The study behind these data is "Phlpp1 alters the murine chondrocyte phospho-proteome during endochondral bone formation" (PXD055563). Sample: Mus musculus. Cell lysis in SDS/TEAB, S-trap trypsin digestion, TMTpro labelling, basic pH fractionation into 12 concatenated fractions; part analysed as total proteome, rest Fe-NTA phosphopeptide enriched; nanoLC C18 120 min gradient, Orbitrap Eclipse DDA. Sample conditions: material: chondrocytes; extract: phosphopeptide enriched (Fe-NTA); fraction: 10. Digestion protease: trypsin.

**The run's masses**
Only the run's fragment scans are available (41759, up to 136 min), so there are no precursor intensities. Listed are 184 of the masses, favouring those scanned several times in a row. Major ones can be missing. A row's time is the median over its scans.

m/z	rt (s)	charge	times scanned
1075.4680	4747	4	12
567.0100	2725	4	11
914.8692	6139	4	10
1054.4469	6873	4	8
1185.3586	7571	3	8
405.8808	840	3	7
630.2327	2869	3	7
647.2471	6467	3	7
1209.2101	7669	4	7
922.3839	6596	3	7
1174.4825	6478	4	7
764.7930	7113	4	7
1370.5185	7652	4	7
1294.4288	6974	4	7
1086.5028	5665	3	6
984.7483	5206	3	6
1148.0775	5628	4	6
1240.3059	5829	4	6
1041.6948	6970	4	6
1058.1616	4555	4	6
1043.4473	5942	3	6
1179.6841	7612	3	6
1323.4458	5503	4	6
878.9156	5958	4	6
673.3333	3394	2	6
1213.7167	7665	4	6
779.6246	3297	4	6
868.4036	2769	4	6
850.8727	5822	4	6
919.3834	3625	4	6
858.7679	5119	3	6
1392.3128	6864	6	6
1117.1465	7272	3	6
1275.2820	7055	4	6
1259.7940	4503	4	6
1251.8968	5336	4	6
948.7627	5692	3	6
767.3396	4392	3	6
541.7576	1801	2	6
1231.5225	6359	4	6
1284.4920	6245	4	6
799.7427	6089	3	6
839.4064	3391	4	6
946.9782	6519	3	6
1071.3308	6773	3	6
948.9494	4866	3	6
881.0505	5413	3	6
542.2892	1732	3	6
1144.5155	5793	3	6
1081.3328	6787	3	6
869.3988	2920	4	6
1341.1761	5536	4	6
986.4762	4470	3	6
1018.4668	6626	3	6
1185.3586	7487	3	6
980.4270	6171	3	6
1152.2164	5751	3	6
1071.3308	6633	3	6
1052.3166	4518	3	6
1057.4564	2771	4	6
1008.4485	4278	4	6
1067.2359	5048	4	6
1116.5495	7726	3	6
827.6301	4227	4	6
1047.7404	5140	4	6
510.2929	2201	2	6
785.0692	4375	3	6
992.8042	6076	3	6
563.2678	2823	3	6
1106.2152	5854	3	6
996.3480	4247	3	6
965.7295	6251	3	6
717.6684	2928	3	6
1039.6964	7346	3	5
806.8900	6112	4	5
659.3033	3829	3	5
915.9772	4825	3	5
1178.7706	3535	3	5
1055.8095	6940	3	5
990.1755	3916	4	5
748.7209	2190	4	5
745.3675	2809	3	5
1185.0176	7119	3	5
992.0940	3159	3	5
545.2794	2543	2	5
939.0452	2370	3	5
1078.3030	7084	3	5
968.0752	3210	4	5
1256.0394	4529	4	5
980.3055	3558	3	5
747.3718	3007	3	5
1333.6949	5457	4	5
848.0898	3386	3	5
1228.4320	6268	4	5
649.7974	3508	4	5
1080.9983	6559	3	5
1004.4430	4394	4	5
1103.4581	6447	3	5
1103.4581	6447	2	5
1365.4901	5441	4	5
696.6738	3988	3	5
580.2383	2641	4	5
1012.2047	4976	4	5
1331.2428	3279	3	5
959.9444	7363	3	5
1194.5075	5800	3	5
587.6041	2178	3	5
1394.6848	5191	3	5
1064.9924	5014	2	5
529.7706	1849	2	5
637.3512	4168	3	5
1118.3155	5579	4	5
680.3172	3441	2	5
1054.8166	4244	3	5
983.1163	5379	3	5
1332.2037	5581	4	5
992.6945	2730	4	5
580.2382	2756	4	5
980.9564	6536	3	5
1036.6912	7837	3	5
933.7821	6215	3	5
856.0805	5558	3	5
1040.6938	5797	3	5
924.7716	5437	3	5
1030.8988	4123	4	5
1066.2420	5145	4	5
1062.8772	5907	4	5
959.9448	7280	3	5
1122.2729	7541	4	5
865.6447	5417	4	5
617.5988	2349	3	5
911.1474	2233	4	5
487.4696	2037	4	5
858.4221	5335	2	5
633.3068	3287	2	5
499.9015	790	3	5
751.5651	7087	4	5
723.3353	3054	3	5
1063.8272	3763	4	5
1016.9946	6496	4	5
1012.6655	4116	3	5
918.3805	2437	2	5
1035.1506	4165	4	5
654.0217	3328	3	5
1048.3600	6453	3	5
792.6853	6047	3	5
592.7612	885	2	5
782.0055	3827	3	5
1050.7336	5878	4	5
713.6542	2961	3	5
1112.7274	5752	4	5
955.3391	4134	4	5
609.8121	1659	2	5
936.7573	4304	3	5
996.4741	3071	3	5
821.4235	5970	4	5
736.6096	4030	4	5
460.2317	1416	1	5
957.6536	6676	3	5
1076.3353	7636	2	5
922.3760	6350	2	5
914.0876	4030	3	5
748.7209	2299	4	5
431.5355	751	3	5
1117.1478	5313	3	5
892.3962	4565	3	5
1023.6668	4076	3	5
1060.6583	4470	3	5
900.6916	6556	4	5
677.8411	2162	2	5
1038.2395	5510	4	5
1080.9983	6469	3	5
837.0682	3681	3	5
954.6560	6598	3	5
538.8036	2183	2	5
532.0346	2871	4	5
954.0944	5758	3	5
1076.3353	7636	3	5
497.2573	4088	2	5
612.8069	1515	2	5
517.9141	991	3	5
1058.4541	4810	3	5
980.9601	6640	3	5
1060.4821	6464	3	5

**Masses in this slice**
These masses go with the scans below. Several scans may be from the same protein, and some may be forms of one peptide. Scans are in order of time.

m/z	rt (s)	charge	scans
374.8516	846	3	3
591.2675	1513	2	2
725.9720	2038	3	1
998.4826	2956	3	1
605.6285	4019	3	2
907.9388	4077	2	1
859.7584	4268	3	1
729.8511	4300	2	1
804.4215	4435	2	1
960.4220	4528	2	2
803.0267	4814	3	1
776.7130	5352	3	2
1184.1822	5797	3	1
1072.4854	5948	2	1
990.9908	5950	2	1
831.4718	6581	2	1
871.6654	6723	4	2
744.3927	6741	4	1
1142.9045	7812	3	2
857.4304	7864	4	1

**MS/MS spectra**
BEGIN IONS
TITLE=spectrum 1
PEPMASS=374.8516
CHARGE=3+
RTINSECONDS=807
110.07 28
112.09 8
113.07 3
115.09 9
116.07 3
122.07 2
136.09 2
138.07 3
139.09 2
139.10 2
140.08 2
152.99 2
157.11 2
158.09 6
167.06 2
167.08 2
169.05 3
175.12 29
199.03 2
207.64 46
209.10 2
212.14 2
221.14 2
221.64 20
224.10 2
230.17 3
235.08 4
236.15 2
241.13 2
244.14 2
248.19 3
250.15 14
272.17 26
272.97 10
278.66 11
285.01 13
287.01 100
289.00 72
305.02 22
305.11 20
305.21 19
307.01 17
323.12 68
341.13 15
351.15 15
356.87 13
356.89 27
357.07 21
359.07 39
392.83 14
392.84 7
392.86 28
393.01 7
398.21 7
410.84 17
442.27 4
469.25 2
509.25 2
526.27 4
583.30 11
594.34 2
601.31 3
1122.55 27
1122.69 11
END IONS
Best candidate: (tmtpro)-HGGAGS(ph)PR, 70%
Source protein: Cytoplasmic polyadenylation element binding protein 2 (Cpeb2, E9Q969), if the peptide is right
Labelled peaks:
m/z 110.07: imm. H
m/z 112.09: imm. R-NH3
m/z 157.11: y_1-H2O
m/z 158.09: y_1-NH3
m/z 175.12: y_1
m/z 221.64: b_1 2+
m/z 250.15: b_2 2+
m/z 272.17: y_2
m/z 278.66: b_3 2+
m/z 305.21: intact tag
m/z 398.21: y_4-H3PO4
m/z 442.27: b_1
m/z 469.25: y_5-H3PO4
m/z 526.27: y_6-H3PO4
m/z 583.30: y_7-H3PO4

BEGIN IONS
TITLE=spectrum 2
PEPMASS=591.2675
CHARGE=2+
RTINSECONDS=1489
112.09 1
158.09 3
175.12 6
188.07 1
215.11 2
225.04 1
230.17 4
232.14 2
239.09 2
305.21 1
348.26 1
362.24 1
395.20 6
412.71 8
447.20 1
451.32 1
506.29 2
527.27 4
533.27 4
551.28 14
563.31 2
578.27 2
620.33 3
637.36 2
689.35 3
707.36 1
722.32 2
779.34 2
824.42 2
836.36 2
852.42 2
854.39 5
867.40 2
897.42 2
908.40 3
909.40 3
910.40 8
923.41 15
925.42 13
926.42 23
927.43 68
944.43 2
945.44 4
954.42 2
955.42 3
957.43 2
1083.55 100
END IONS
Best candidate: (tmtpro)-GGSGGS(ph)YGR, 90%
Source protein: Keratin, type I cytoskeletal 9 (KRT9, P35527, Homo sapiens) (or a close relative), a common contaminant
Labelled peaks:
m/z 112.09: imm. R-NH3
m/z 158.09: y_1-NH3
m/z 175.12: y_1
m/z 215.11: y_2-NH3
m/z 232.14: y_2
m/z 305.21: intact tag
m/z 362.24: b_1
m/z 395.20: y_3
m/z 506.29: b_3
m/z 563.31: b_4
m/z 578.27: y_6-H3PO4
m/z 620.33: b_5
m/z 689.35: b_6-H3PO4
m/z 722.32: y_8-H3PO4
m/z 852.42: b_7-H3PO4

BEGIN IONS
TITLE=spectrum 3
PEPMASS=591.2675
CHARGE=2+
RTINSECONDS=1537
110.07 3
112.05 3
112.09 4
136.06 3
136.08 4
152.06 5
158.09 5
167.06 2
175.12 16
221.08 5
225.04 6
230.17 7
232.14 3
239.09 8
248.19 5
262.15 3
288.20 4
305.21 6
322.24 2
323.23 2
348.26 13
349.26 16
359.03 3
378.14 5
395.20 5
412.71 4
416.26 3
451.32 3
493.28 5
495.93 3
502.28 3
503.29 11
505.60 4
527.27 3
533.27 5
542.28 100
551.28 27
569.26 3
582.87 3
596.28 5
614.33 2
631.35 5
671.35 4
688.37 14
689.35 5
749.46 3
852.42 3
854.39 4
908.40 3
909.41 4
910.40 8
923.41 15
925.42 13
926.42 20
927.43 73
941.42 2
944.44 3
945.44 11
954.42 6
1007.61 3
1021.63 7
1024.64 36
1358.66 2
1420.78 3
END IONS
The same precursor as scan 2. A modification may sit on another residue here, which would move the fragments between the two sites. Recurring here: scan 2's y_1, y_2 and y_3.
Best candidate: (tmtpro)-GGS(ph)GGSYGR, 90% / (tmtpro)-GGSGGS(ph)YGR, 5%
The doubt is over which residue is modified.
Source protein: Keratin, type I cytoskeletal 9 (KRT9, P35527, Homo sapiens) (or a close relative), a common contaminant
Labelled peaks for the leading candidate:
m/z 112.09: imm. R-NH3
m/z 136.08: imm. Y
m/z 158.09: y_1-NH3
m/z 175.12: y_1
m/z 232.14: y_2
m/z 305.21: intact tag
m/z 395.20: y_3
m/z 542.28: precursor-H3PO4 2+
m/z 596.28: y_6
m/z 689.35: b_6-H3PO4
m/z 852.42: b_7-H3PO4

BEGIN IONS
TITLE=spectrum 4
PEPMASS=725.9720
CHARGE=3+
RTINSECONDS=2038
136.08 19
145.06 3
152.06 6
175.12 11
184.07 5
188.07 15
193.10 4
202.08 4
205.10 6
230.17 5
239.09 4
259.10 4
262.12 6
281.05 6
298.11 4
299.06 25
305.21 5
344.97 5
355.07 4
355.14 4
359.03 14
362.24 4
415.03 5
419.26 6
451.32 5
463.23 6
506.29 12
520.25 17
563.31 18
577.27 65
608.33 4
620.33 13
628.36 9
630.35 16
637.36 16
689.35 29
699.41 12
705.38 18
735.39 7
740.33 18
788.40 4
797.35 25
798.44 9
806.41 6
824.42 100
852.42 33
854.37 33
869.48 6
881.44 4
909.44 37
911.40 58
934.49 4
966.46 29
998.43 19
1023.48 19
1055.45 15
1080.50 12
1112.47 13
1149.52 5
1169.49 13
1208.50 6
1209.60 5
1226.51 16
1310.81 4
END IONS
Best candidate: (tmtpro)-GGSGGS(ph)YGGGGSGGGYGGGSGSR, 99%
Source protein: Keratin, type I cytoskeletal 9 (KRT9, P35527, Homo sapiens) (or a close relative), a common contaminant
Labelled peaks:
m/z 136.08: imm. Y
m/z 145.06: GS internal
m/z 175.12: y_1
m/z 184.07: GSG-H2O internal
m/z 202.08: GSG internal
m/z 259.10: GSGG internal
m/z 305.21: intact tag
m/z 362.24: b_1
m/z 419.26: b_2
m/z 463.23: y_5
m/z 506.29: b_3
m/z 520.25: y_6
m/z 563.31: b_4
m/z 577.27: y_7
m/z 620.33: b_5
m/z 689.35: b_6-H3PO4
m/z 740.33: y_8
m/z 797.35: y_9
m/z 852.42: b_7-H3PO4
m/z 854.37: y_10
m/z 909.44: b_8-H3PO4
m/z 911.40: y_11
m/z 966.46: b_9-H3PO4
m/z 998.43: y_12
m/z 1023.48: b_10-H3PO4
m/z 1055.45: y_13
m/z 1080.50: b_11-H3PO4
m/z 1112.47: y_14
m/z 1169.49: y_15
m/z 1208.50: y_16-H2O
m/z 1226.51: y_16

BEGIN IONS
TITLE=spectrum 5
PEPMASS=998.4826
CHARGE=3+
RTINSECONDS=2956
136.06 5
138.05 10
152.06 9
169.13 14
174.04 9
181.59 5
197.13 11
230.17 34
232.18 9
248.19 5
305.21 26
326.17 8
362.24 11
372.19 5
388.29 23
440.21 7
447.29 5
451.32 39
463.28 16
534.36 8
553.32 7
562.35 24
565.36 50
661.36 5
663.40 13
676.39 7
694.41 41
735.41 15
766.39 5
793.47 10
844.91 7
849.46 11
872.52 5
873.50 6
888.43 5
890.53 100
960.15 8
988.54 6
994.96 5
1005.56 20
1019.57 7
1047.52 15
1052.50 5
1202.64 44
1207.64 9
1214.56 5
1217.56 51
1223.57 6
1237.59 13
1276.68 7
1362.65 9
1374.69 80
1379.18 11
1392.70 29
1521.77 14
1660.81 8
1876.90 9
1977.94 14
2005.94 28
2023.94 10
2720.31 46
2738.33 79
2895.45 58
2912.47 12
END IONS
Best candidate: (tmtpro)-GTVTGERQS(ph)GDGQESTEPVENK(tmtpro), 99%
Source protein: Protein CASC3 (Casc3, Q8K3W3)
Labelled peaks:
m/z 169.13: PV-CO internal
m/z 197.13: PV internal
m/z 305.21: intact tag
m/z 326.17: EPV internal
m/z 362.24: b_1
m/z 440.21: PVEN internal
m/z 451.32: y_1
m/z 463.28: b_2
m/z 534.36: a_3
m/z 562.35: b_3
m/z 565.36: y_2
m/z 663.40: b_4
m/z 676.39: y_3-H2O
m/z 694.41: y_3
m/z 793.47: y_4
m/z 844.91: b_14-H3PO4 2+
m/z 849.46: b_6
m/z 872.52: y_5-H2O
m/z 873.50: y_5-NH3
m/z 888.43: b_15-H3PO4 2+
m/z 890.53: y_5
m/z 988.54: b_7-NH3
m/z 1005.56: b_7
m/z 1019.57: y_6
m/z 1202.64: b_9-H3PO4
m/z 1207.64: y_8
m/z 1374.69: b_11-H3PO4
m/z 1521.77: y_11
m/z 1876.90: b_16-H3PO4
m/z 2005.94: b_17-H3PO4

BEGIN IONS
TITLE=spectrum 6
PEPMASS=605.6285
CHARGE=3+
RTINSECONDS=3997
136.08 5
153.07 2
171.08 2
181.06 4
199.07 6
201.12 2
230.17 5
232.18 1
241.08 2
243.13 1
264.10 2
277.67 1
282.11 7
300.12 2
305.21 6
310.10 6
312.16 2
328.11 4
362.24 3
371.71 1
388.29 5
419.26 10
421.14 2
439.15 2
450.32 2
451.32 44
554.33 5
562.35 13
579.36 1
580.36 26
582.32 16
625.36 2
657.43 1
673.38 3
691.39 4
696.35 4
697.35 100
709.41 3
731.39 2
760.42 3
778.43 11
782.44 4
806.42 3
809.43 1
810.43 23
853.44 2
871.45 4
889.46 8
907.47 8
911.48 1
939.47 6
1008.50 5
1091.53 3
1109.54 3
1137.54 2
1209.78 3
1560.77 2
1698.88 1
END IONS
Best candidate: (tmtpro)-GGYDLES(ph)EEK(tmtpro), 99%
Source protein: Proheparin-binding EGF-like growth factor (Hbegf, Q06186)
Labelled peaks:
m/z 136.08: imm. Y
m/z 243.13: LE internal
m/z 305.21: intact tag
m/z 362.24: b_1
m/z 419.26: b_2
m/z 451.32: y_1
m/z 554.33: a_3
m/z 562.35: y_2-H2O
m/z 580.36: y_2
m/z 582.32: b_3
m/z 691.39: y_3-H2O
m/z 697.35: b_4
m/z 709.41: y_3
m/z 778.43: y_4-H3PO4
m/z 782.44: a_5
m/z 810.43: b_5
m/z 907.47: y_5-H3PO4
m/z 911.48: a_6
m/z 939.47: b_6
m/z 1008.50: b_7-H3PO4
m/z 1137.54: b_8-H3PO4

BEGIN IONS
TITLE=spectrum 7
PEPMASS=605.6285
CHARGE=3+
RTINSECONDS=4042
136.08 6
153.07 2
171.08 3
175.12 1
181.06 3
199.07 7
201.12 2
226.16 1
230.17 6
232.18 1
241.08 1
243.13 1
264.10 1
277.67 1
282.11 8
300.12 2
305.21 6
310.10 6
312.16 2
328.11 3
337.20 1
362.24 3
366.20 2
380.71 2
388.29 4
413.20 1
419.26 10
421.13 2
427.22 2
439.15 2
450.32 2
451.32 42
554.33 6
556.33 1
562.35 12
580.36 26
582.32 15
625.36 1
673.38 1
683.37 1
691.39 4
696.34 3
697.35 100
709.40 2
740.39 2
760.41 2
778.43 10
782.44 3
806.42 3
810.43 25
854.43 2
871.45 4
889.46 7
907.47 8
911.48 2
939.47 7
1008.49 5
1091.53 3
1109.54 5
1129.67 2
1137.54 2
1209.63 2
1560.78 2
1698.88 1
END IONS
Same precursor as scan 6. Recurring here: scan 6's b_2, b_3, b_4, b_5, b_6, y_1, y_2 and y_3.
Best candidate: (tmtpro)-GGYDLES(ph)EEK(tmtpro), 99%
Source protein: Proheparin-binding EGF-like growth factor (Hbegf, Q06186)
Labelled peaks:
m/z 136.08: imm. Y
m/z 226.16: y_1 2+
m/z 243.13: LE internal
m/z 305.21: intact tag
m/z 362.24: b_1
m/z 419.26: b_2
m/z 451.32: y_1
m/z 554.33: a_3
m/z 562.35: y_2-H2O
m/z 580.36: y_2
m/z 582.32: b_3
m/z 691.39: y_3-H2O
m/z 697.35: b_4
m/z 709.40: y_3
m/z 778.43: y_4-H3PO4
m/z 782.44: a_5
m/z 810.43: b_5
m/z 907.47: y_5-H3PO4
m/z 911.48: a_6
m/z 939.47: b_6
m/z 1008.49: b_7-H3PO4
m/z 1137.54: b_8-H3PO4

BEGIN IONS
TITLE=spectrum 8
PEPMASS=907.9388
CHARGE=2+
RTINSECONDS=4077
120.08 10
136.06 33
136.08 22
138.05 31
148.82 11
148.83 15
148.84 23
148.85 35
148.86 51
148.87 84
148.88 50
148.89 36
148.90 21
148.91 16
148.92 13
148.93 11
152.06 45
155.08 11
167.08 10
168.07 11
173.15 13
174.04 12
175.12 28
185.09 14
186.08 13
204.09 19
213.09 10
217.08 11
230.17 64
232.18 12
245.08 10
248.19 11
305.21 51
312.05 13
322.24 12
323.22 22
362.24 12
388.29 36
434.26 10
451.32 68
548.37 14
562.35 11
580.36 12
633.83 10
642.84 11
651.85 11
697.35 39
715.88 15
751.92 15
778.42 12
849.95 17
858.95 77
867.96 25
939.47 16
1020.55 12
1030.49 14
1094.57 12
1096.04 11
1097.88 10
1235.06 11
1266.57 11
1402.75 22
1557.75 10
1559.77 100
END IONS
Same neutral mass as scan 6, at another charge. The peaks in common include scan 6's b_1, b_4, b_6, y_1 and y_2.
Best candidate: (tmtpro)-GGYDLES(ph)EEK(tmtpro), 99%
Source protein: Proheparin-binding EGF-like growth factor (Hbegf, Q06186)
Labelled peaks:
m/z 136.08: imm. Y
m/z 305.21: intact tag
m/z 362.24: b_1
m/z 451.32: y_1
m/z 562.35: y_2-H2O
m/z 580.36: y_2
m/z 697.35: b_4
m/z 778.42: y_4-H3PO4
m/z 858.95: precursor-H3PO4 2+
m/z 939.47: b_6
m/z 1020.55: y_6-H3PO4
m/z 1266.57: b_9-H3PO4

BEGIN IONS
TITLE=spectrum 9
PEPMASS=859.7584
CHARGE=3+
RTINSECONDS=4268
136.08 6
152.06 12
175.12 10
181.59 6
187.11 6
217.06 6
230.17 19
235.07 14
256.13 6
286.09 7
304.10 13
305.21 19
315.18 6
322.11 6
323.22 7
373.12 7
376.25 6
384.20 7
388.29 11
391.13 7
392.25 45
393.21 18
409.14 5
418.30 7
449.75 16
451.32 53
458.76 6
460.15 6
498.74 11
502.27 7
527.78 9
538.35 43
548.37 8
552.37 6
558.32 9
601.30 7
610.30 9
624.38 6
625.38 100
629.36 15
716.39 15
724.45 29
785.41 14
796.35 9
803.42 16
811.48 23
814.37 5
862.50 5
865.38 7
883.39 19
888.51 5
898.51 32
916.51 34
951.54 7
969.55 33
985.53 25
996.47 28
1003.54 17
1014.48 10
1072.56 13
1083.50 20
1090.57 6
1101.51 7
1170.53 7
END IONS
Best candidate: (tmtpro)-SPS(ph)ASSLSSM(ox)SSVASSVSSK(tmtpro), 95%
Source protein: CAP-Gly domain-containing linker protein 1 (Clip1, Q922J3)
Labelled peaks:
m/z 187.11: SV internal
m/z 217.06: SM(ox)-H2O internal
m/z 235.07: SM(ox) internal
m/z 304.10: SSM(ox)-H2O internal
m/z 305.21: intact tag
m/z 322.11: SSM(ox) internal
m/z 392.25: b_1
m/z 409.14: SSM(ox)S internal
m/z 451.32: y_1
m/z 538.35: y_2
m/z 558.32: b_3-H3PO4
m/z 625.38: y_3
m/z 629.36: b_4-H3PO4
m/z 716.39: b_5-H3PO4
m/z 724.45: y_4
m/z 796.35: b_5-H2O
m/z 803.42: b_6-H3PO4
m/z 811.48: y_5
m/z 814.37: b_5
m/z 883.39: b_6-H2O
m/z 898.51: y_6
m/z 916.51: b_7-H3PO4
m/z 951.54: y_7-H2O
m/z 969.55: y_7
m/z 996.47: b_7-H2O
m/z 1003.54: b_8-H3PO4
m/z 1014.48: b_7
m/z 1083.50: b_8-H2O
m/z 1090.57: b_9-H3PO4
m/z 1101.51: b_8
m/z 1170.53: b_9-H2O

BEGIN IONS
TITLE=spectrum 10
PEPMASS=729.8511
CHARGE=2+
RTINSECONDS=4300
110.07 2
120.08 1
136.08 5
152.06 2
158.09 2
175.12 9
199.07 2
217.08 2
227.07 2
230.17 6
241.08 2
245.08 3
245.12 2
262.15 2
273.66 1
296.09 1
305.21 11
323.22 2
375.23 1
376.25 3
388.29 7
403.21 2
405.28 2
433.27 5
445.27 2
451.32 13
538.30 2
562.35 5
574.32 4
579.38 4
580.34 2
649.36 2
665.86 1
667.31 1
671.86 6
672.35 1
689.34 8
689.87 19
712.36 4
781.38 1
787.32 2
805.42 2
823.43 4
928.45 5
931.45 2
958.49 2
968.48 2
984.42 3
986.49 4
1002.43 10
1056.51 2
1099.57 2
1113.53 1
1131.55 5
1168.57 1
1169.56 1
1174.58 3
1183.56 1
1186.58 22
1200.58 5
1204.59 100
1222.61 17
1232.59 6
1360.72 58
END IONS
Best candidate: (tmtpro)-QFS(ph)SSYLSR, 85%
Source protein: Keratin, type I cytoskeletal 9 (KRT9, P35527, Homo sapiens) (or a close relative), a common contaminant
Labelled peaks:
m/z 120.08: imm. F
m/z 136.08: imm. Y
m/z 158.09: y_1-NH3
m/z 175.12: y_1
m/z 245.12: y_2-NH3
m/z 262.15: y_2
m/z 305.21: intact tag
m/z 375.23: y_3
m/z 405.28: a_1
m/z 433.27: b_1
m/z 538.30: y_4
m/z 580.34: b_2
m/z 649.36: b_3-H3PO4
m/z 712.36: y_6
m/z 781.38: y_7-H3PO4
m/z 823.43: b_5-H3PO4
m/z 928.45: y_8-H3PO4
m/z 986.49: b_6-H3PO4
m/z 1099.57: b_7-H3PO4

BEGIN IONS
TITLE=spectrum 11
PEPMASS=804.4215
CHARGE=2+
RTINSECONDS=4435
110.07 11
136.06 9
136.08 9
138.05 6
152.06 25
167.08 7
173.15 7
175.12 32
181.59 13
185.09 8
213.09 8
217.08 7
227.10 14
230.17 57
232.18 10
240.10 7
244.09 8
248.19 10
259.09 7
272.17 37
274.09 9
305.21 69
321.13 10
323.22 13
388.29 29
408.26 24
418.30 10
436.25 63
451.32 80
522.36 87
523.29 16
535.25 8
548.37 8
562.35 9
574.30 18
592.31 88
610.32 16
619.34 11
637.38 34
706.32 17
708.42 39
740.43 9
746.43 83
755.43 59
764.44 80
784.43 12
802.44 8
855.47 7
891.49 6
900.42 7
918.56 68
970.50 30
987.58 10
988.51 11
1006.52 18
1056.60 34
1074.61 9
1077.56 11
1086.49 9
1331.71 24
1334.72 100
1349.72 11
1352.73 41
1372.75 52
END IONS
Best candidate: (tmtpro)-MSS(ph)PLADAK(tmtpro), 99%
Source protein: Nuclear pore complex protein Nup153 (Nup153, E9Q3G8)
Labelled peaks:
m/z 305.21: intact tag
m/z 408.26: a_1
m/z 436.25: b_1
m/z 451.32: y_1
m/z 522.36: y_2
m/z 523.29: b_2
m/z 592.31: b_3-H3PO4
m/z 637.38: y_3
m/z 708.42: y_4
m/z 755.43: precursor-H3PO4 2+
m/z 802.44: b_5-H3PO4
m/z 900.42: b_5
m/z 918.56: y_6
m/z 987.58: y_7-H3PO4
m/z 988.51: b_7-H3PO4
m/z 1074.61: y_8-H3PO4
m/z 1086.49: b_7

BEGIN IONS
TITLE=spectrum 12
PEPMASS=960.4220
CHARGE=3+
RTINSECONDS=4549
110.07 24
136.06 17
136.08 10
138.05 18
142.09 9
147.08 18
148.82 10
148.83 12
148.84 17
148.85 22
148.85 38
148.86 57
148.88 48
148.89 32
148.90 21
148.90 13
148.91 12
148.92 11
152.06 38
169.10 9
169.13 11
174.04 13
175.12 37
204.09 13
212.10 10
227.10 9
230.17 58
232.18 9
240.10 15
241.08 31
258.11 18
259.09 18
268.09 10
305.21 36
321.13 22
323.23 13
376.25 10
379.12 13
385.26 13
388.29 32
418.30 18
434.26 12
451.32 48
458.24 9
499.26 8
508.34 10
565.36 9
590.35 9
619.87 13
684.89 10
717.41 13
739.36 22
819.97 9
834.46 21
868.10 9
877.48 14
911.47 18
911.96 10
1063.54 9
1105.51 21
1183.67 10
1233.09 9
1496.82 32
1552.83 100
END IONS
Best candidate: no reliable match

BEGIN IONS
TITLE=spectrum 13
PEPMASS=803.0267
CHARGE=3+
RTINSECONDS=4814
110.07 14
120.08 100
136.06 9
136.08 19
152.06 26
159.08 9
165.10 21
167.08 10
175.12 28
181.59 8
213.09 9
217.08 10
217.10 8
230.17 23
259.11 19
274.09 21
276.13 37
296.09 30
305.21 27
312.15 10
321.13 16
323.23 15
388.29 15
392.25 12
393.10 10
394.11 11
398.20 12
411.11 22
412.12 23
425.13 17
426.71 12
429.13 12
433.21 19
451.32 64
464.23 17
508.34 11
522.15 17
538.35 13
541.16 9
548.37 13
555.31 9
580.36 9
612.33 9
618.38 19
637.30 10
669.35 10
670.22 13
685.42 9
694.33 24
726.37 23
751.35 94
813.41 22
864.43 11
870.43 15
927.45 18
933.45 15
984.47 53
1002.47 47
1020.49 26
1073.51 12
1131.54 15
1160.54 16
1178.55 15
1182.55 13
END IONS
Best candidate: (tmtpro)-SYGGGSGGGFSASS(ph)LGGGFGGGSR, 90% / (tmtpro)-SYGGGSGGGFSAS(ph)SLGGGFGGGSR, 5%
The doubt is over which residue is modified.
Source protein: Keratin, type I cytoskeletal 9 (KRT9, P35527, Homo sapiens) (or a close relative), a common contaminant
Labelled peaks for the leading candidate:
m/z 120.08: imm. F
m/z 136.08: imm. Y
m/z 159.08: SA internal
m/z 175.12: y_1
m/z 305.21: intact tag
m/z 392.25: b_1
m/z 433.21: y_5
m/z 555.31: b_2
m/z 612.33: b_3
m/z 637.30: y_7
m/z 669.35: b_4
m/z 694.33: y_8
m/z 726.37: b_5
m/z 751.35: y_9
m/z 813.41: b_6
m/z 864.43: y_10
m/z 870.43: b_7
m/z 927.45: b_8
m/z 933.45: y_11-H3PO4
m/z 984.47: b_9
m/z 1020.49: y_12-H3PO4
m/z 1131.54: b_10
m/z 1178.55: y_14-H3PO4

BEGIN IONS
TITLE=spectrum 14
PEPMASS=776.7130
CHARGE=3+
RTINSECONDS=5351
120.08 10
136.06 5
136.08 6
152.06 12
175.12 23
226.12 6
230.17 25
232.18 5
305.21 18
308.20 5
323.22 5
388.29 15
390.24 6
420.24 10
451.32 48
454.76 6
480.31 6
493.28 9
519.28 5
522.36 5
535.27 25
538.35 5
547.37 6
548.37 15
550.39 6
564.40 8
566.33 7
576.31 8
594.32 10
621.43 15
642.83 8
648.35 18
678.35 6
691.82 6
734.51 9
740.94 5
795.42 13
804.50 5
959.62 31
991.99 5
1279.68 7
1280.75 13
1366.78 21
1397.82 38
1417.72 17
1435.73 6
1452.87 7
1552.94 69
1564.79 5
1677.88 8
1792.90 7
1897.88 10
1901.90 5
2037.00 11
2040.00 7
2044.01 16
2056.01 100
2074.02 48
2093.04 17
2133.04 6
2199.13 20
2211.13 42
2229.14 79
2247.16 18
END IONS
Best candidate: (tmtpro)-DDIFSS(ph)LEEEGK(tmtpro)DR, 55% / (tmtpro)-DDIFS(ph)SLEEEGK(tmtpro)DR, 40%
The doubt is over which residue is modified.
Source protein: Emerin (Emd, O08579)
Labelled peaks for the leading candidate:
m/z 120.08: imm. F
m/z 175.12: y_1
m/z 305.21: intact tag
m/z 390.24: y_4 2+
m/z 420.24: b_1
m/z 454.76: y_5 2+
m/z 519.28: y_6 2+
m/z 535.27: b_2
m/z 648.35: b_3
m/z 795.42: b_4
m/z 1279.68: y_8
m/z 1435.73: y_10-H3PO4

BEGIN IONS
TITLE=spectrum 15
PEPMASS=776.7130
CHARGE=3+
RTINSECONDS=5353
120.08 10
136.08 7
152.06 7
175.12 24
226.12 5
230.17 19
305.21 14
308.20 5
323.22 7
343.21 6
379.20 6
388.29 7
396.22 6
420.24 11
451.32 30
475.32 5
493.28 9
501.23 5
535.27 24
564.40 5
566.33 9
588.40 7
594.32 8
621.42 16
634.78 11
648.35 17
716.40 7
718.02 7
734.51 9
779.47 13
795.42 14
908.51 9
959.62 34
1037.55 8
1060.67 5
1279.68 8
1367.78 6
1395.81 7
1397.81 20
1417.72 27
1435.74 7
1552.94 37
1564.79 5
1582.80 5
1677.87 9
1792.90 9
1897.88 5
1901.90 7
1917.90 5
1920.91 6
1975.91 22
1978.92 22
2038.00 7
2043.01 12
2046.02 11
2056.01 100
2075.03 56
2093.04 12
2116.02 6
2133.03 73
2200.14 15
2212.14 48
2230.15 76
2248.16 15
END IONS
Best candidate: (tmtpro)-DDIFSS(ph)LEEEGK(tmtpro)DR, 55% / (tmtpro)-DDIFS(ph)SLEEEGK(tmtpro)DR, 40%
The doubt is over which residue is modified.
Source protein: Emerin (Emd, O08579)
Labelled peaks for the leading candidate:
m/z 120.08: imm. F
m/z 175.12: y_1
m/z 305.21: intact tag
m/z 420.24: b_1
m/z 535.27: b_2
m/z 648.35: b_3
m/z 779.47: y_4
m/z 795.42: b_4
m/z 908.51: y_5
m/z 1037.55: y_6
m/z 1279.68: y_8
m/z 1435.74: y_10-H3PO4
m/z 1582.80: y_11-H3PO4

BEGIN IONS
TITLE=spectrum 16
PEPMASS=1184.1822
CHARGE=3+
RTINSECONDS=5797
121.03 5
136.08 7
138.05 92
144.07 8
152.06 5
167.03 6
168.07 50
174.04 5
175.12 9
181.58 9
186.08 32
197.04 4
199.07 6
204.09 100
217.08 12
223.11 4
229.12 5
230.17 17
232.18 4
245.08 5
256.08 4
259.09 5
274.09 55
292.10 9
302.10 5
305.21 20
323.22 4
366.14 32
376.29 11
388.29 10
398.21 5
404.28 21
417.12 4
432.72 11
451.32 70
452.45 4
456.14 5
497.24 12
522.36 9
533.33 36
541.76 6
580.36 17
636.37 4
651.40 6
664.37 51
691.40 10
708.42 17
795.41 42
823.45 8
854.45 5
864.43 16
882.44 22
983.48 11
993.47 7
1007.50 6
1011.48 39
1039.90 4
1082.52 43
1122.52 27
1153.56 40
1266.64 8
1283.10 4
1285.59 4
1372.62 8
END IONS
Best candidate: (tmtpro)-VEMMSEAALNGNGEDLNSYDS(ph)DDQEK(tmtpro) via the M+1 peak, 35% / (tmtpro)-VEMMSEAALNGN(deam)GEDLNS(ph)YDSDDQEK(tmtpro), 25% / (tmtpro)-VEMMSEAALN(deam)GNGEDLNS(ph)YDSDDQEK(tmtpro), 20% / (tmtpro)-VEMMSEAALNGNGEDLN(deam)S(ph)YDSDDQEK(tmtpro), 5%
Source protein: CAP-Gly domain-containing linker protein 1 (Clip1, Q922J3)
Labelled peaks for the leading candidate:
m/z 136.08: imm. Y
m/z 199.07: SE-H2O internal
m/z 217.08: SE internal
m/z 229.12: DL internal
m/z 245.08: ED internal
m/z 302.10: GED internal
m/z 305.21: intact tag
m/z 376.29: a_1
m/z 404.28: b_1
m/z 451.32: y_1
m/z 533.33: b_2
m/z 580.36: y_2
m/z 636.37: a_3
m/z 664.37: b_3
m/z 691.40: y_3-NH3
m/z 708.42: y_3
m/z 795.41: b_4
m/z 823.45: y_4
m/z 854.45: a_5
m/z 864.43: b_5-H2O
m/z 882.44: b_5
m/z 983.48: a_6
m/z 993.47: b_6-H2O
m/z 1007.50: y_6-H3PO4
m/z 1011.48: b_6
m/z 1082.52: b_7
m/z 1122.52: y_7-H3PO4
m/z 1153.56: b_8
m/z 1266.64: b_9
m/z 1285.59: y_8-H3PO4
m/z 1372.62: y_9-H3PO4

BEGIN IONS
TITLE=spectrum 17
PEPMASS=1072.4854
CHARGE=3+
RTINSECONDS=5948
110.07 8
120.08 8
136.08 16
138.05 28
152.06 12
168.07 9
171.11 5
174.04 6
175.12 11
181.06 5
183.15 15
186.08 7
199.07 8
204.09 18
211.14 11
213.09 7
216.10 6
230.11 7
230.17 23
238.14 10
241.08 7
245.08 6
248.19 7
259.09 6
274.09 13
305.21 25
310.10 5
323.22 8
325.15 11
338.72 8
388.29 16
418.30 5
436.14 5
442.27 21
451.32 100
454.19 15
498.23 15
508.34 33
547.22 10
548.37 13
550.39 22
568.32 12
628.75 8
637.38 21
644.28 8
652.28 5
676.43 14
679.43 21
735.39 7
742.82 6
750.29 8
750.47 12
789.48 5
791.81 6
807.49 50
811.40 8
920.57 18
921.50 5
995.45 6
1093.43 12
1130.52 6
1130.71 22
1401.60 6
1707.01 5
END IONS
Best candidate: (tmtpro)-HGS(ph)GADS(ph)DYENTQSGDPLLGLEGK(tmtpro), 95%
Source protein: ARF GTPase-activating protein GIT1 (Git1, Q68FF6)
Labelled peaks:
m/z 110.07: imm. H
m/z 136.08: imm. Y
m/z 171.11: LG internal
m/z 183.15: PL-CO internal
m/z 211.14: PL internal
m/z 213.09: DP internal
m/z 216.10: NT internal
m/z 230.11: TQ internal
m/z 305.21: intact tag
m/z 442.27: b_1
m/z 451.32: y_1
m/z 508.34: y_2
m/z 547.22: b_8-H3PO4 2+
m/z 568.32: b_3-H3PO4
m/z 628.75: b_9-H3PO4 2+
m/z 637.38: y_3
m/z 750.29: b_11-H3PO4 2+
m/z 750.47: y_4
m/z 789.48: y_5-H2O
m/z 807.49: y_5
m/z 811.40: b_6-H3PO4
m/z 920.57: y_6
m/z 1093.43: b_8-H3PO4
m/z 1130.71: y_8

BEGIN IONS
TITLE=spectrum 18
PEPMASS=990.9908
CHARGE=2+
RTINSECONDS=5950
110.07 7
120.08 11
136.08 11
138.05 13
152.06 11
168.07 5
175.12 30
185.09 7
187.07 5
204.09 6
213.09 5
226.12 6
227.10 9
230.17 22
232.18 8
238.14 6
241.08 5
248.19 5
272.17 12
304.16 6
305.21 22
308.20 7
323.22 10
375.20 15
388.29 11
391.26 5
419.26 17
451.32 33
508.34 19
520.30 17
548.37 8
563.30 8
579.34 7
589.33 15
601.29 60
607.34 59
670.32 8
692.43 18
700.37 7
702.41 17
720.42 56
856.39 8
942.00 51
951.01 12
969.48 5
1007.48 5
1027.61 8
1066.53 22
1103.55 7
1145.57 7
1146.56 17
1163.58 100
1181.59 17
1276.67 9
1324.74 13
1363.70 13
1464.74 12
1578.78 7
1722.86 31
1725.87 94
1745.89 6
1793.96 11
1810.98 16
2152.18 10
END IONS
Best candidate: (tmtpro)-NTSLPPLWS(ph)PEAER, 99%
Source protein: Nuclear pore complex protein Nup153 (Nup153, E9Q3G8)
Labelled peaks:
m/z 175.12: y_1
m/z 227.10: PE internal
m/z 304.16: y_2
m/z 305.21: intact tag
m/z 308.20: LPP internal
m/z 375.20: y_3
m/z 391.26: a_1
m/z 419.26: b_1
m/z 520.30: b_2
m/z 579.34: a_3
m/z 589.33: b_3-H2O
m/z 601.29: y_5
m/z 607.34: b_3
m/z 670.32: y_6-H3PO4
m/z 692.43: a_4
m/z 702.41: b_4-H2O
m/z 720.42: b_4
m/z 856.39: y_7-H3PO4
m/z 942.00: precursor-H3PO4 2+
m/z 969.48: y_8-H3PO4
m/z 1027.61: b_7
m/z 1066.53: y_9-H3PO4
m/z 1163.58: y_10-H3PO4
m/z 1276.67: y_11-H3PO4
m/z 1363.70: y_12-H3PO4
m/z 1464.74: y_13-H3PO4

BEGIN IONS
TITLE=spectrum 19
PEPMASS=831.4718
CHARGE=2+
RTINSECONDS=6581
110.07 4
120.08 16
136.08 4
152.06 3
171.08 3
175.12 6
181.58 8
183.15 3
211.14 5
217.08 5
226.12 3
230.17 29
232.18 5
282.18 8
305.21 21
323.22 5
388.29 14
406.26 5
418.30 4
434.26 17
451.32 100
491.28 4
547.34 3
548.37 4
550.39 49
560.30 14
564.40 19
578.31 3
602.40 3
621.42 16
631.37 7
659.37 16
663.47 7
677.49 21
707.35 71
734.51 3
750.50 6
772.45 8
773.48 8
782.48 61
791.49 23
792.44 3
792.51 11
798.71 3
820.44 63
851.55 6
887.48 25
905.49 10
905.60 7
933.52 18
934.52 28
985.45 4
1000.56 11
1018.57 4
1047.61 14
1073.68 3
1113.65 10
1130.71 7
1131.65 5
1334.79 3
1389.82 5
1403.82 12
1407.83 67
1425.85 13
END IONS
Best candidate: (tmtpro)-EGS(ph)VLDILK(tmtpro), 99%
Source protein: Nuclear pore complex protein Nup153 (Nup153, E9Q3G8)
Labelled peaks:
m/z 305.21: intact tag
m/z 406.26: a_1
m/z 434.26: b_1
m/z 451.32: y_1
m/z 491.28: b_2
m/z 560.30: b_3-H3PO4
m/z 564.40: y_2
m/z 659.37: b_4-H3PO4
m/z 677.49: y_3
m/z 772.45: b_5-H3PO4
m/z 782.48: precursor-H3PO4 2+
m/z 792.51: y_4
m/z 887.48: b_6-H3PO4
m/z 905.60: y_5
m/z 985.45: b_6
m/z 1000.56: b_7-H3PO4
m/z 1073.68: y_7-H3PO4
m/z 1113.65: b_8-H3PO4
m/z 1130.71: y_8-H3PO4
Likely co-fragmented peptide: (tmtpro)-EASDIILTDDNFTSIVK(tmtpro) (3+), giving y_2 550.39, y_3 663.47, b_4 707.35, y_4 750.50, b_5 820.44, y_5 851.55, b_6 933.52

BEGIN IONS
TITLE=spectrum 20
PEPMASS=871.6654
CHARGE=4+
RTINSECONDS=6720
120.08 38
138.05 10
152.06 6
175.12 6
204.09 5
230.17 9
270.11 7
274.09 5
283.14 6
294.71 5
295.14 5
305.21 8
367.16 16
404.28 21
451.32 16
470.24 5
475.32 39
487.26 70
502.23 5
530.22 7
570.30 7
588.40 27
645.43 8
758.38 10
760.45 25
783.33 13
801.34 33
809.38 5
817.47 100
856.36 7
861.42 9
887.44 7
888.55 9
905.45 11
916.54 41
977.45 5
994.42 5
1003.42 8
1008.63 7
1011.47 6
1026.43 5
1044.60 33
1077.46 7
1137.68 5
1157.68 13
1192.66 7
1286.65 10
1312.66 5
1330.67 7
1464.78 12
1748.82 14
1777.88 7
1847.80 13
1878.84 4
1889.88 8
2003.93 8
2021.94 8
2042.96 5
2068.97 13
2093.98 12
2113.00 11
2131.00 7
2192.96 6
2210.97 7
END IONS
Best candidate: (tmtpro)-VALGDGVQLPPGDYSTT(ph)PGGTLFSTT(ph)PGGTR, 50% / (tmtpro)-VALGDGVQLPPGDYS(ph)TTPGGTLFSTT(ph)PGGTR, 15% / (tmtpro)-VALGDGVQLPPGDY(ph)STTPGGTLFSTT(ph)PGGTR, 10% / (tmtpro)-VALGDGVQLPPGDYST(ph)TPGGTLFSTT(ph)PGGTR, 10%
The doubt is over which residue is modified.
Source protein: Eukaryotic translation initiation factor 4E-binding protein 1 (Eif4ebp1, Q60876)
Labelled peaks for the leading candidate:
m/z 120.08: imm. F
m/z 175.12: y_1
m/z 270.11: PGD internal
m/z 305.21: intact tag
m/z 367.16: PPGD internal
m/z 404.28: b_1
m/z 470.24: y_5-NH3
m/z 475.32: b_2
m/z 487.26: y_5
m/z 530.22: PPGDY internal
m/z 570.30: y_6-H3PO4
m/z 588.40: b_3
m/z 645.43: b_4
m/z 758.38: y_8-H3PO4
m/z 760.45: b_5
m/z 817.47: b_6
m/z 856.36: y_8
m/z 888.55: a_7
m/z 905.45: y_9-H3PO4
m/z 916.54: b_7
m/z 1003.42: y_9
m/z 1044.60: b_8
m/z 1157.68: b_9
m/z 1330.67: y_14-H3PO4

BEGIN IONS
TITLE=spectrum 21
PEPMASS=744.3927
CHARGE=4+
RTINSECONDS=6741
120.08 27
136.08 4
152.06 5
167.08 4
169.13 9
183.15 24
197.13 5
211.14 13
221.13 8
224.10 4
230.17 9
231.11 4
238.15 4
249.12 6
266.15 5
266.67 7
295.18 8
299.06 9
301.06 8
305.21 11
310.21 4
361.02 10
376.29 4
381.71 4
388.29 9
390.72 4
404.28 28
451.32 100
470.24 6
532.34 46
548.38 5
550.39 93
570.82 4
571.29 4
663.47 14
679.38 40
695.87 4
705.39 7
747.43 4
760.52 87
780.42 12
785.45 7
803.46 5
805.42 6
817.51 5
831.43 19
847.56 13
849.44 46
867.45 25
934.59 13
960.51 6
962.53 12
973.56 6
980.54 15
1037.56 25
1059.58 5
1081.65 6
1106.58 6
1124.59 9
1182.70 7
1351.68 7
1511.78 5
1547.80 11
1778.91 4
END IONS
Best candidate: (tmtpro)-VQM(ox)TSLGSTGS(ph)PVFTFSSPIVK(tmtpro), 90% / (tmtpro)-VQM(ox)TSLGST(ph)GSPVFTFSSPIVK(tmtpro), 5%
The doubt is over which residue is modified.
Source protein: Nuclear pore complex protein Nup153 (Nup153, E9Q3G8)
Labelled peaks for the leading candidate:
m/z 120.08: imm. F
m/z 169.13: PV-CO internal
m/z 183.15: PI-CO internal
m/z 197.13: PV internal
m/z 211.14: PI internal
m/z 221.13: FT-CO internal
m/z 231.11: FT-H2O internal
m/z 249.12: FT internal
m/z 305.21: intact tag
m/z 310.21: PIV internal
m/z 376.29: a_1
m/z 404.28: b_1
m/z 451.32: y_1
m/z 532.34: b_2
m/z 550.39: y_2
m/z 663.47: y_3
m/z 679.38: b_3
m/z 760.52: y_4
m/z 780.42: b_4
m/z 803.46: b_5-CH4SO
m/z 847.56: y_5
m/z 849.44: b_5-H2O
m/z 867.45: b_5
m/z 934.59: y_6
m/z 962.53: b_6-H2O
m/z 973.56: b_7-CH4SO
m/z 980.54: b_6
m/z 1037.56: b_7
m/z 1081.65: y_7
m/z 1106.58: b_8-H2O
m/z 1124.59: b_8
m/z 1182.70: y_8
m/z 1351.68: b_11-H3PO4
m/z 1547.80: b_13-H3PO4

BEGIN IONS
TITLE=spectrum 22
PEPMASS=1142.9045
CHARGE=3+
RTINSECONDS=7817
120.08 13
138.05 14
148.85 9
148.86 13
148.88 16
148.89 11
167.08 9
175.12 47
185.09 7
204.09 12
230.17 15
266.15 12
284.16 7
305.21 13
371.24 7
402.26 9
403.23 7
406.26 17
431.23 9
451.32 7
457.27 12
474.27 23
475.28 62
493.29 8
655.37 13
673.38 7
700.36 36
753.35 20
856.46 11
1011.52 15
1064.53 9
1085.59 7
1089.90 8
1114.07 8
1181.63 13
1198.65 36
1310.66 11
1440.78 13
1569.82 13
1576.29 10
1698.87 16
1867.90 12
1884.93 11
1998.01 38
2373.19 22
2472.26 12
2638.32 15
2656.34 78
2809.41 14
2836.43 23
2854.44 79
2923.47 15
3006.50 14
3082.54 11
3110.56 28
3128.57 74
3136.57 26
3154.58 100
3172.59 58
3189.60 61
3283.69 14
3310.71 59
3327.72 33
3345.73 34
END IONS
Best candidate: (tmtpro)-TSPT(ph)PSVFVELGEEELEAVTARPEAVER, 50% / (tmtpro)-TS(ph)PTPSVFVELGEEELEAVTARPEAVER, 45%
The doubt is over which residue is modified.
Source protein: Bcl-2-like protein 13 (Bcl2l13, P59017)
Labelled peaks for the leading candidate:
m/z 120.08: imm. F
m/z 167.08: SP-H2O internal
m/z 175.12: y_1
m/z 185.09: SP internal
m/z 266.15: PSV-H2O internal
m/z 284.16: PSV internal
m/z 305.21: intact tag
m/z 403.23: y_3
m/z 406.26: b_1
m/z 431.23: PSVF internal
m/z 474.27: y_4
m/z 475.28: b_2-H2O
m/z 493.29: b_2
m/z 673.38: b_4-H3PO4
m/z 700.36: y_6
m/z 753.35: b_4-H2O
m/z 856.46: y_7
m/z 1011.52: y_9-NH3
m/z 1181.63: y_11-NH3
m/z 1198.65: y_11
m/z 1310.66: y_12-NH3
m/z 1440.78: y_13
m/z 1569.82: y_14
m/z 1698.87: y_15
m/z 1867.90: y_17-NH3
m/z 1884.93: y_17
m/z 1998.01: y_18
m/z 2373.19: y_21
m/z 2472.26: y_22
m/z 2638.32: y_24-H2O
m/z 2656.34: y_24
m/z 2836.43: y_26-H3PO4
m/z 2923.47: y_27-H3PO4

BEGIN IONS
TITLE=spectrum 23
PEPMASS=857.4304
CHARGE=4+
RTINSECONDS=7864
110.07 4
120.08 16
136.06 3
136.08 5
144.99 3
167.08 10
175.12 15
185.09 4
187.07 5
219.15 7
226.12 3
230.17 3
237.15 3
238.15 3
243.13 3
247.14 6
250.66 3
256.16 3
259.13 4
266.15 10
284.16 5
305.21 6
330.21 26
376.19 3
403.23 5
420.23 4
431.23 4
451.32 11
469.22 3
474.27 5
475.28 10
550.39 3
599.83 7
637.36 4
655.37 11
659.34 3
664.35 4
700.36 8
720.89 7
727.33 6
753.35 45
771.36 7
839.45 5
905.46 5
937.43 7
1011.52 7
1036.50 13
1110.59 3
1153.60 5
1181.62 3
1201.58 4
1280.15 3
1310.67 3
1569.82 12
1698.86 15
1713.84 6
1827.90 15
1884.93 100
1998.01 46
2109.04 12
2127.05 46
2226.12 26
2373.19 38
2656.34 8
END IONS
Best candidate: (tmtpro)-TS(ph)PTPSVFVELGEEELEAVTARPEAVER, 60% / (tmtpro)-T(ph)SPTPSVFVELGEEELEAVTARPEAVER, 40%
The doubt is over which residue is modified.
Source protein: Bcl-2-like protein 13 (Bcl2l13, P59017)
Labelled peaks for the leading candidate:
m/z 120.08: imm. F
m/z 167.08: PS-H2O internal
m/z 175.12: y_1
m/z 185.09: PS internal
m/z 187.07: GE internal
m/z 219.15: VF-CO internal
m/z 243.13: EL internal
m/z 247.14: VF internal
m/z 266.15: PSV-H2O internal
m/z 284.16: PSV internal
m/z 305.21: intact tag
m/z 376.19: FVE internal
m/z 403.23: y_3
m/z 431.23: PSVF internal
m/z 474.27: y_4
m/z 475.28: b_2-H3PO4
m/z 599.83: y_11 2+
m/z 659.34: PSVFVE internal
m/z 664.35: y_12 2+
m/z 700.36: y_6
m/z 720.89: y_13 2+
m/z 753.35: b_4-H2O
m/z 771.36: b_4
m/z 905.46: y_16-H2O 2+
m/z 937.43: b_6-H2O
m/z 1011.52: y_9-NH3
m/z 1036.50: b_7-H2O
m/z 1110.59: y_10-NH3
m/z 1181.62: y_11-NH3
m/z 1201.58: b_8
m/z 1280.15: y_23 2+
m/z 1310.67: y_12-NH3
m/z 1569.82: y_14
m/z 1698.86: y_15
m/z 1827.90: y_16
m/z 1884.93: y_17
m/z 1998.01: y_18
m/z 2109.04: y_19-H2O
m/z 2127.05: y_19
m/z 2226.12: y_20
m/z 2373.19: y_21
m/z 2656.34: y_24

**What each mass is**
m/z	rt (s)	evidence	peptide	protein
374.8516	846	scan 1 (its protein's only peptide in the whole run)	(tmtpro)-HGGAGS(ph)PR (uncertain)	Cpeb2, if the peptide is right (rests on one peptide)
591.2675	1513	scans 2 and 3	(tmtpro)-GGS(ph)GGSYGR (site uncertain)	KRT9 of Homo sapiens (or a close relative), a contaminant
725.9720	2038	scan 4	(tmtpro)-GGSGGS(ph)YGGGGSGGGYGGGSGSR	KRT9 of Homo sapiens (or a close relative), a contaminant
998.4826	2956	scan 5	(tmtpro)-GTVTGERQS(ph)GDGQESTEPVENK(tmtpro)	Casc3
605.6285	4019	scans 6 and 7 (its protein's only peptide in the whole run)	(tmtpro)-GGYDLES(ph)EEK(tmtpro)	Hbegf (rests on one peptide)
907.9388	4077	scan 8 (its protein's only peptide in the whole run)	(tmtpro)-GGYDLES(ph)EEK(tmtpro)	Hbegf (rests on one peptide)
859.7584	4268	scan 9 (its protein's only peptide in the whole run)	(tmtpro)-SPS(ph)ASSLSSM(ox)SSVASSVSSK(tmtpro)	Clip1 (rests on one peptide)
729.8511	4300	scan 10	(tmtpro)-QFS(ph)SSYLSR	KRT9 of Homo sapiens (or a close relative), a contaminant
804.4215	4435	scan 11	(tmtpro)-MSS(ph)PLADAK(tmtpro)	Nup153
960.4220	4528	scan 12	unknown	-
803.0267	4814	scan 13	(tmtpro)-SYGGGSGGGFSASS(ph)LGGGFGGGSR (site uncertain)	KRT9 of Homo sapiens (or a close relative), a contaminant
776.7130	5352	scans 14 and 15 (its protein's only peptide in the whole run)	(tmtpro)-DDIFSS(ph)LEEEGK(tmtpro)DR (site uncertain)	Emd (rests on one peptide)
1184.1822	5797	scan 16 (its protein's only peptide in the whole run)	(tmtpro)-VEMMSEAALNGNGEDLNSYDS(ph)DDQEK(tmtpro) via the M+1 peak (modification uncertain)	Clip1 (rests on one peptide)
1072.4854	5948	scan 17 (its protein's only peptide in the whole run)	(tmtpro)-HGS(ph)GADS(ph)DYENTQSGDPLLGLEGK(tmtpro)	Git1 (rests on one peptide)
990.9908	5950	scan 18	(tmtpro)-NTSLPPLWS(ph)PEAER	Nup153
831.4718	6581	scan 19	(tmtpro)-EGS(ph)VLDILK(tmtpro)	Nup153
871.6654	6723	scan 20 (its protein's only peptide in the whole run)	(tmtpro)-VALGDGVQLPPGDYSTT(ph)PGGTLFSTT(ph)PGGTR (site uncertain)	Eif4ebp1 (rests on one peptide)
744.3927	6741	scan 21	(tmtpro)-VQM(ox)TSLGSTGS(ph)PVFTFSSPIVK(tmtpro) (site uncertain)	Nup153
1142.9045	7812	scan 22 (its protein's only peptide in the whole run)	(tmtpro)-TSPT(ph)PSVFVELGEEELEAVTARPEAVER (site uncertain)	Bcl2l13 (rests on one peptide)
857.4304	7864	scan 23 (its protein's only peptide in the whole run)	(tmtpro)-TS(ph)PTPSVFVELGEEELEAVTARPEAVER (site uncertain)	Bcl2l13 (rests on one peptide)

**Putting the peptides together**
- Scans 2, 3, 4, 10 and 13: 4 peptides of Keratin, type I cytoskeletal 9 (KRT9, P35527, Homo sapiens), a common contaminant. These scans cover residues 5-13, 72-95, 479-487 and 491-513 of its 623 residues.
- Scans 9 and 16: 2 peptides of CAP-Gly domain-containing linker protein 1 (Clip1, Q922J3). These scans cover residues 309-328 and 1297-1322 of its 1391 residues.
- Scans 11, 18, 19 and 21: 4 peptides of Nuclear pore complex protein Nup153 (Nup153, E9Q3G8). These scans cover residues 202-215, 319-327, 510-531 and 601-609 of its 1462 residues.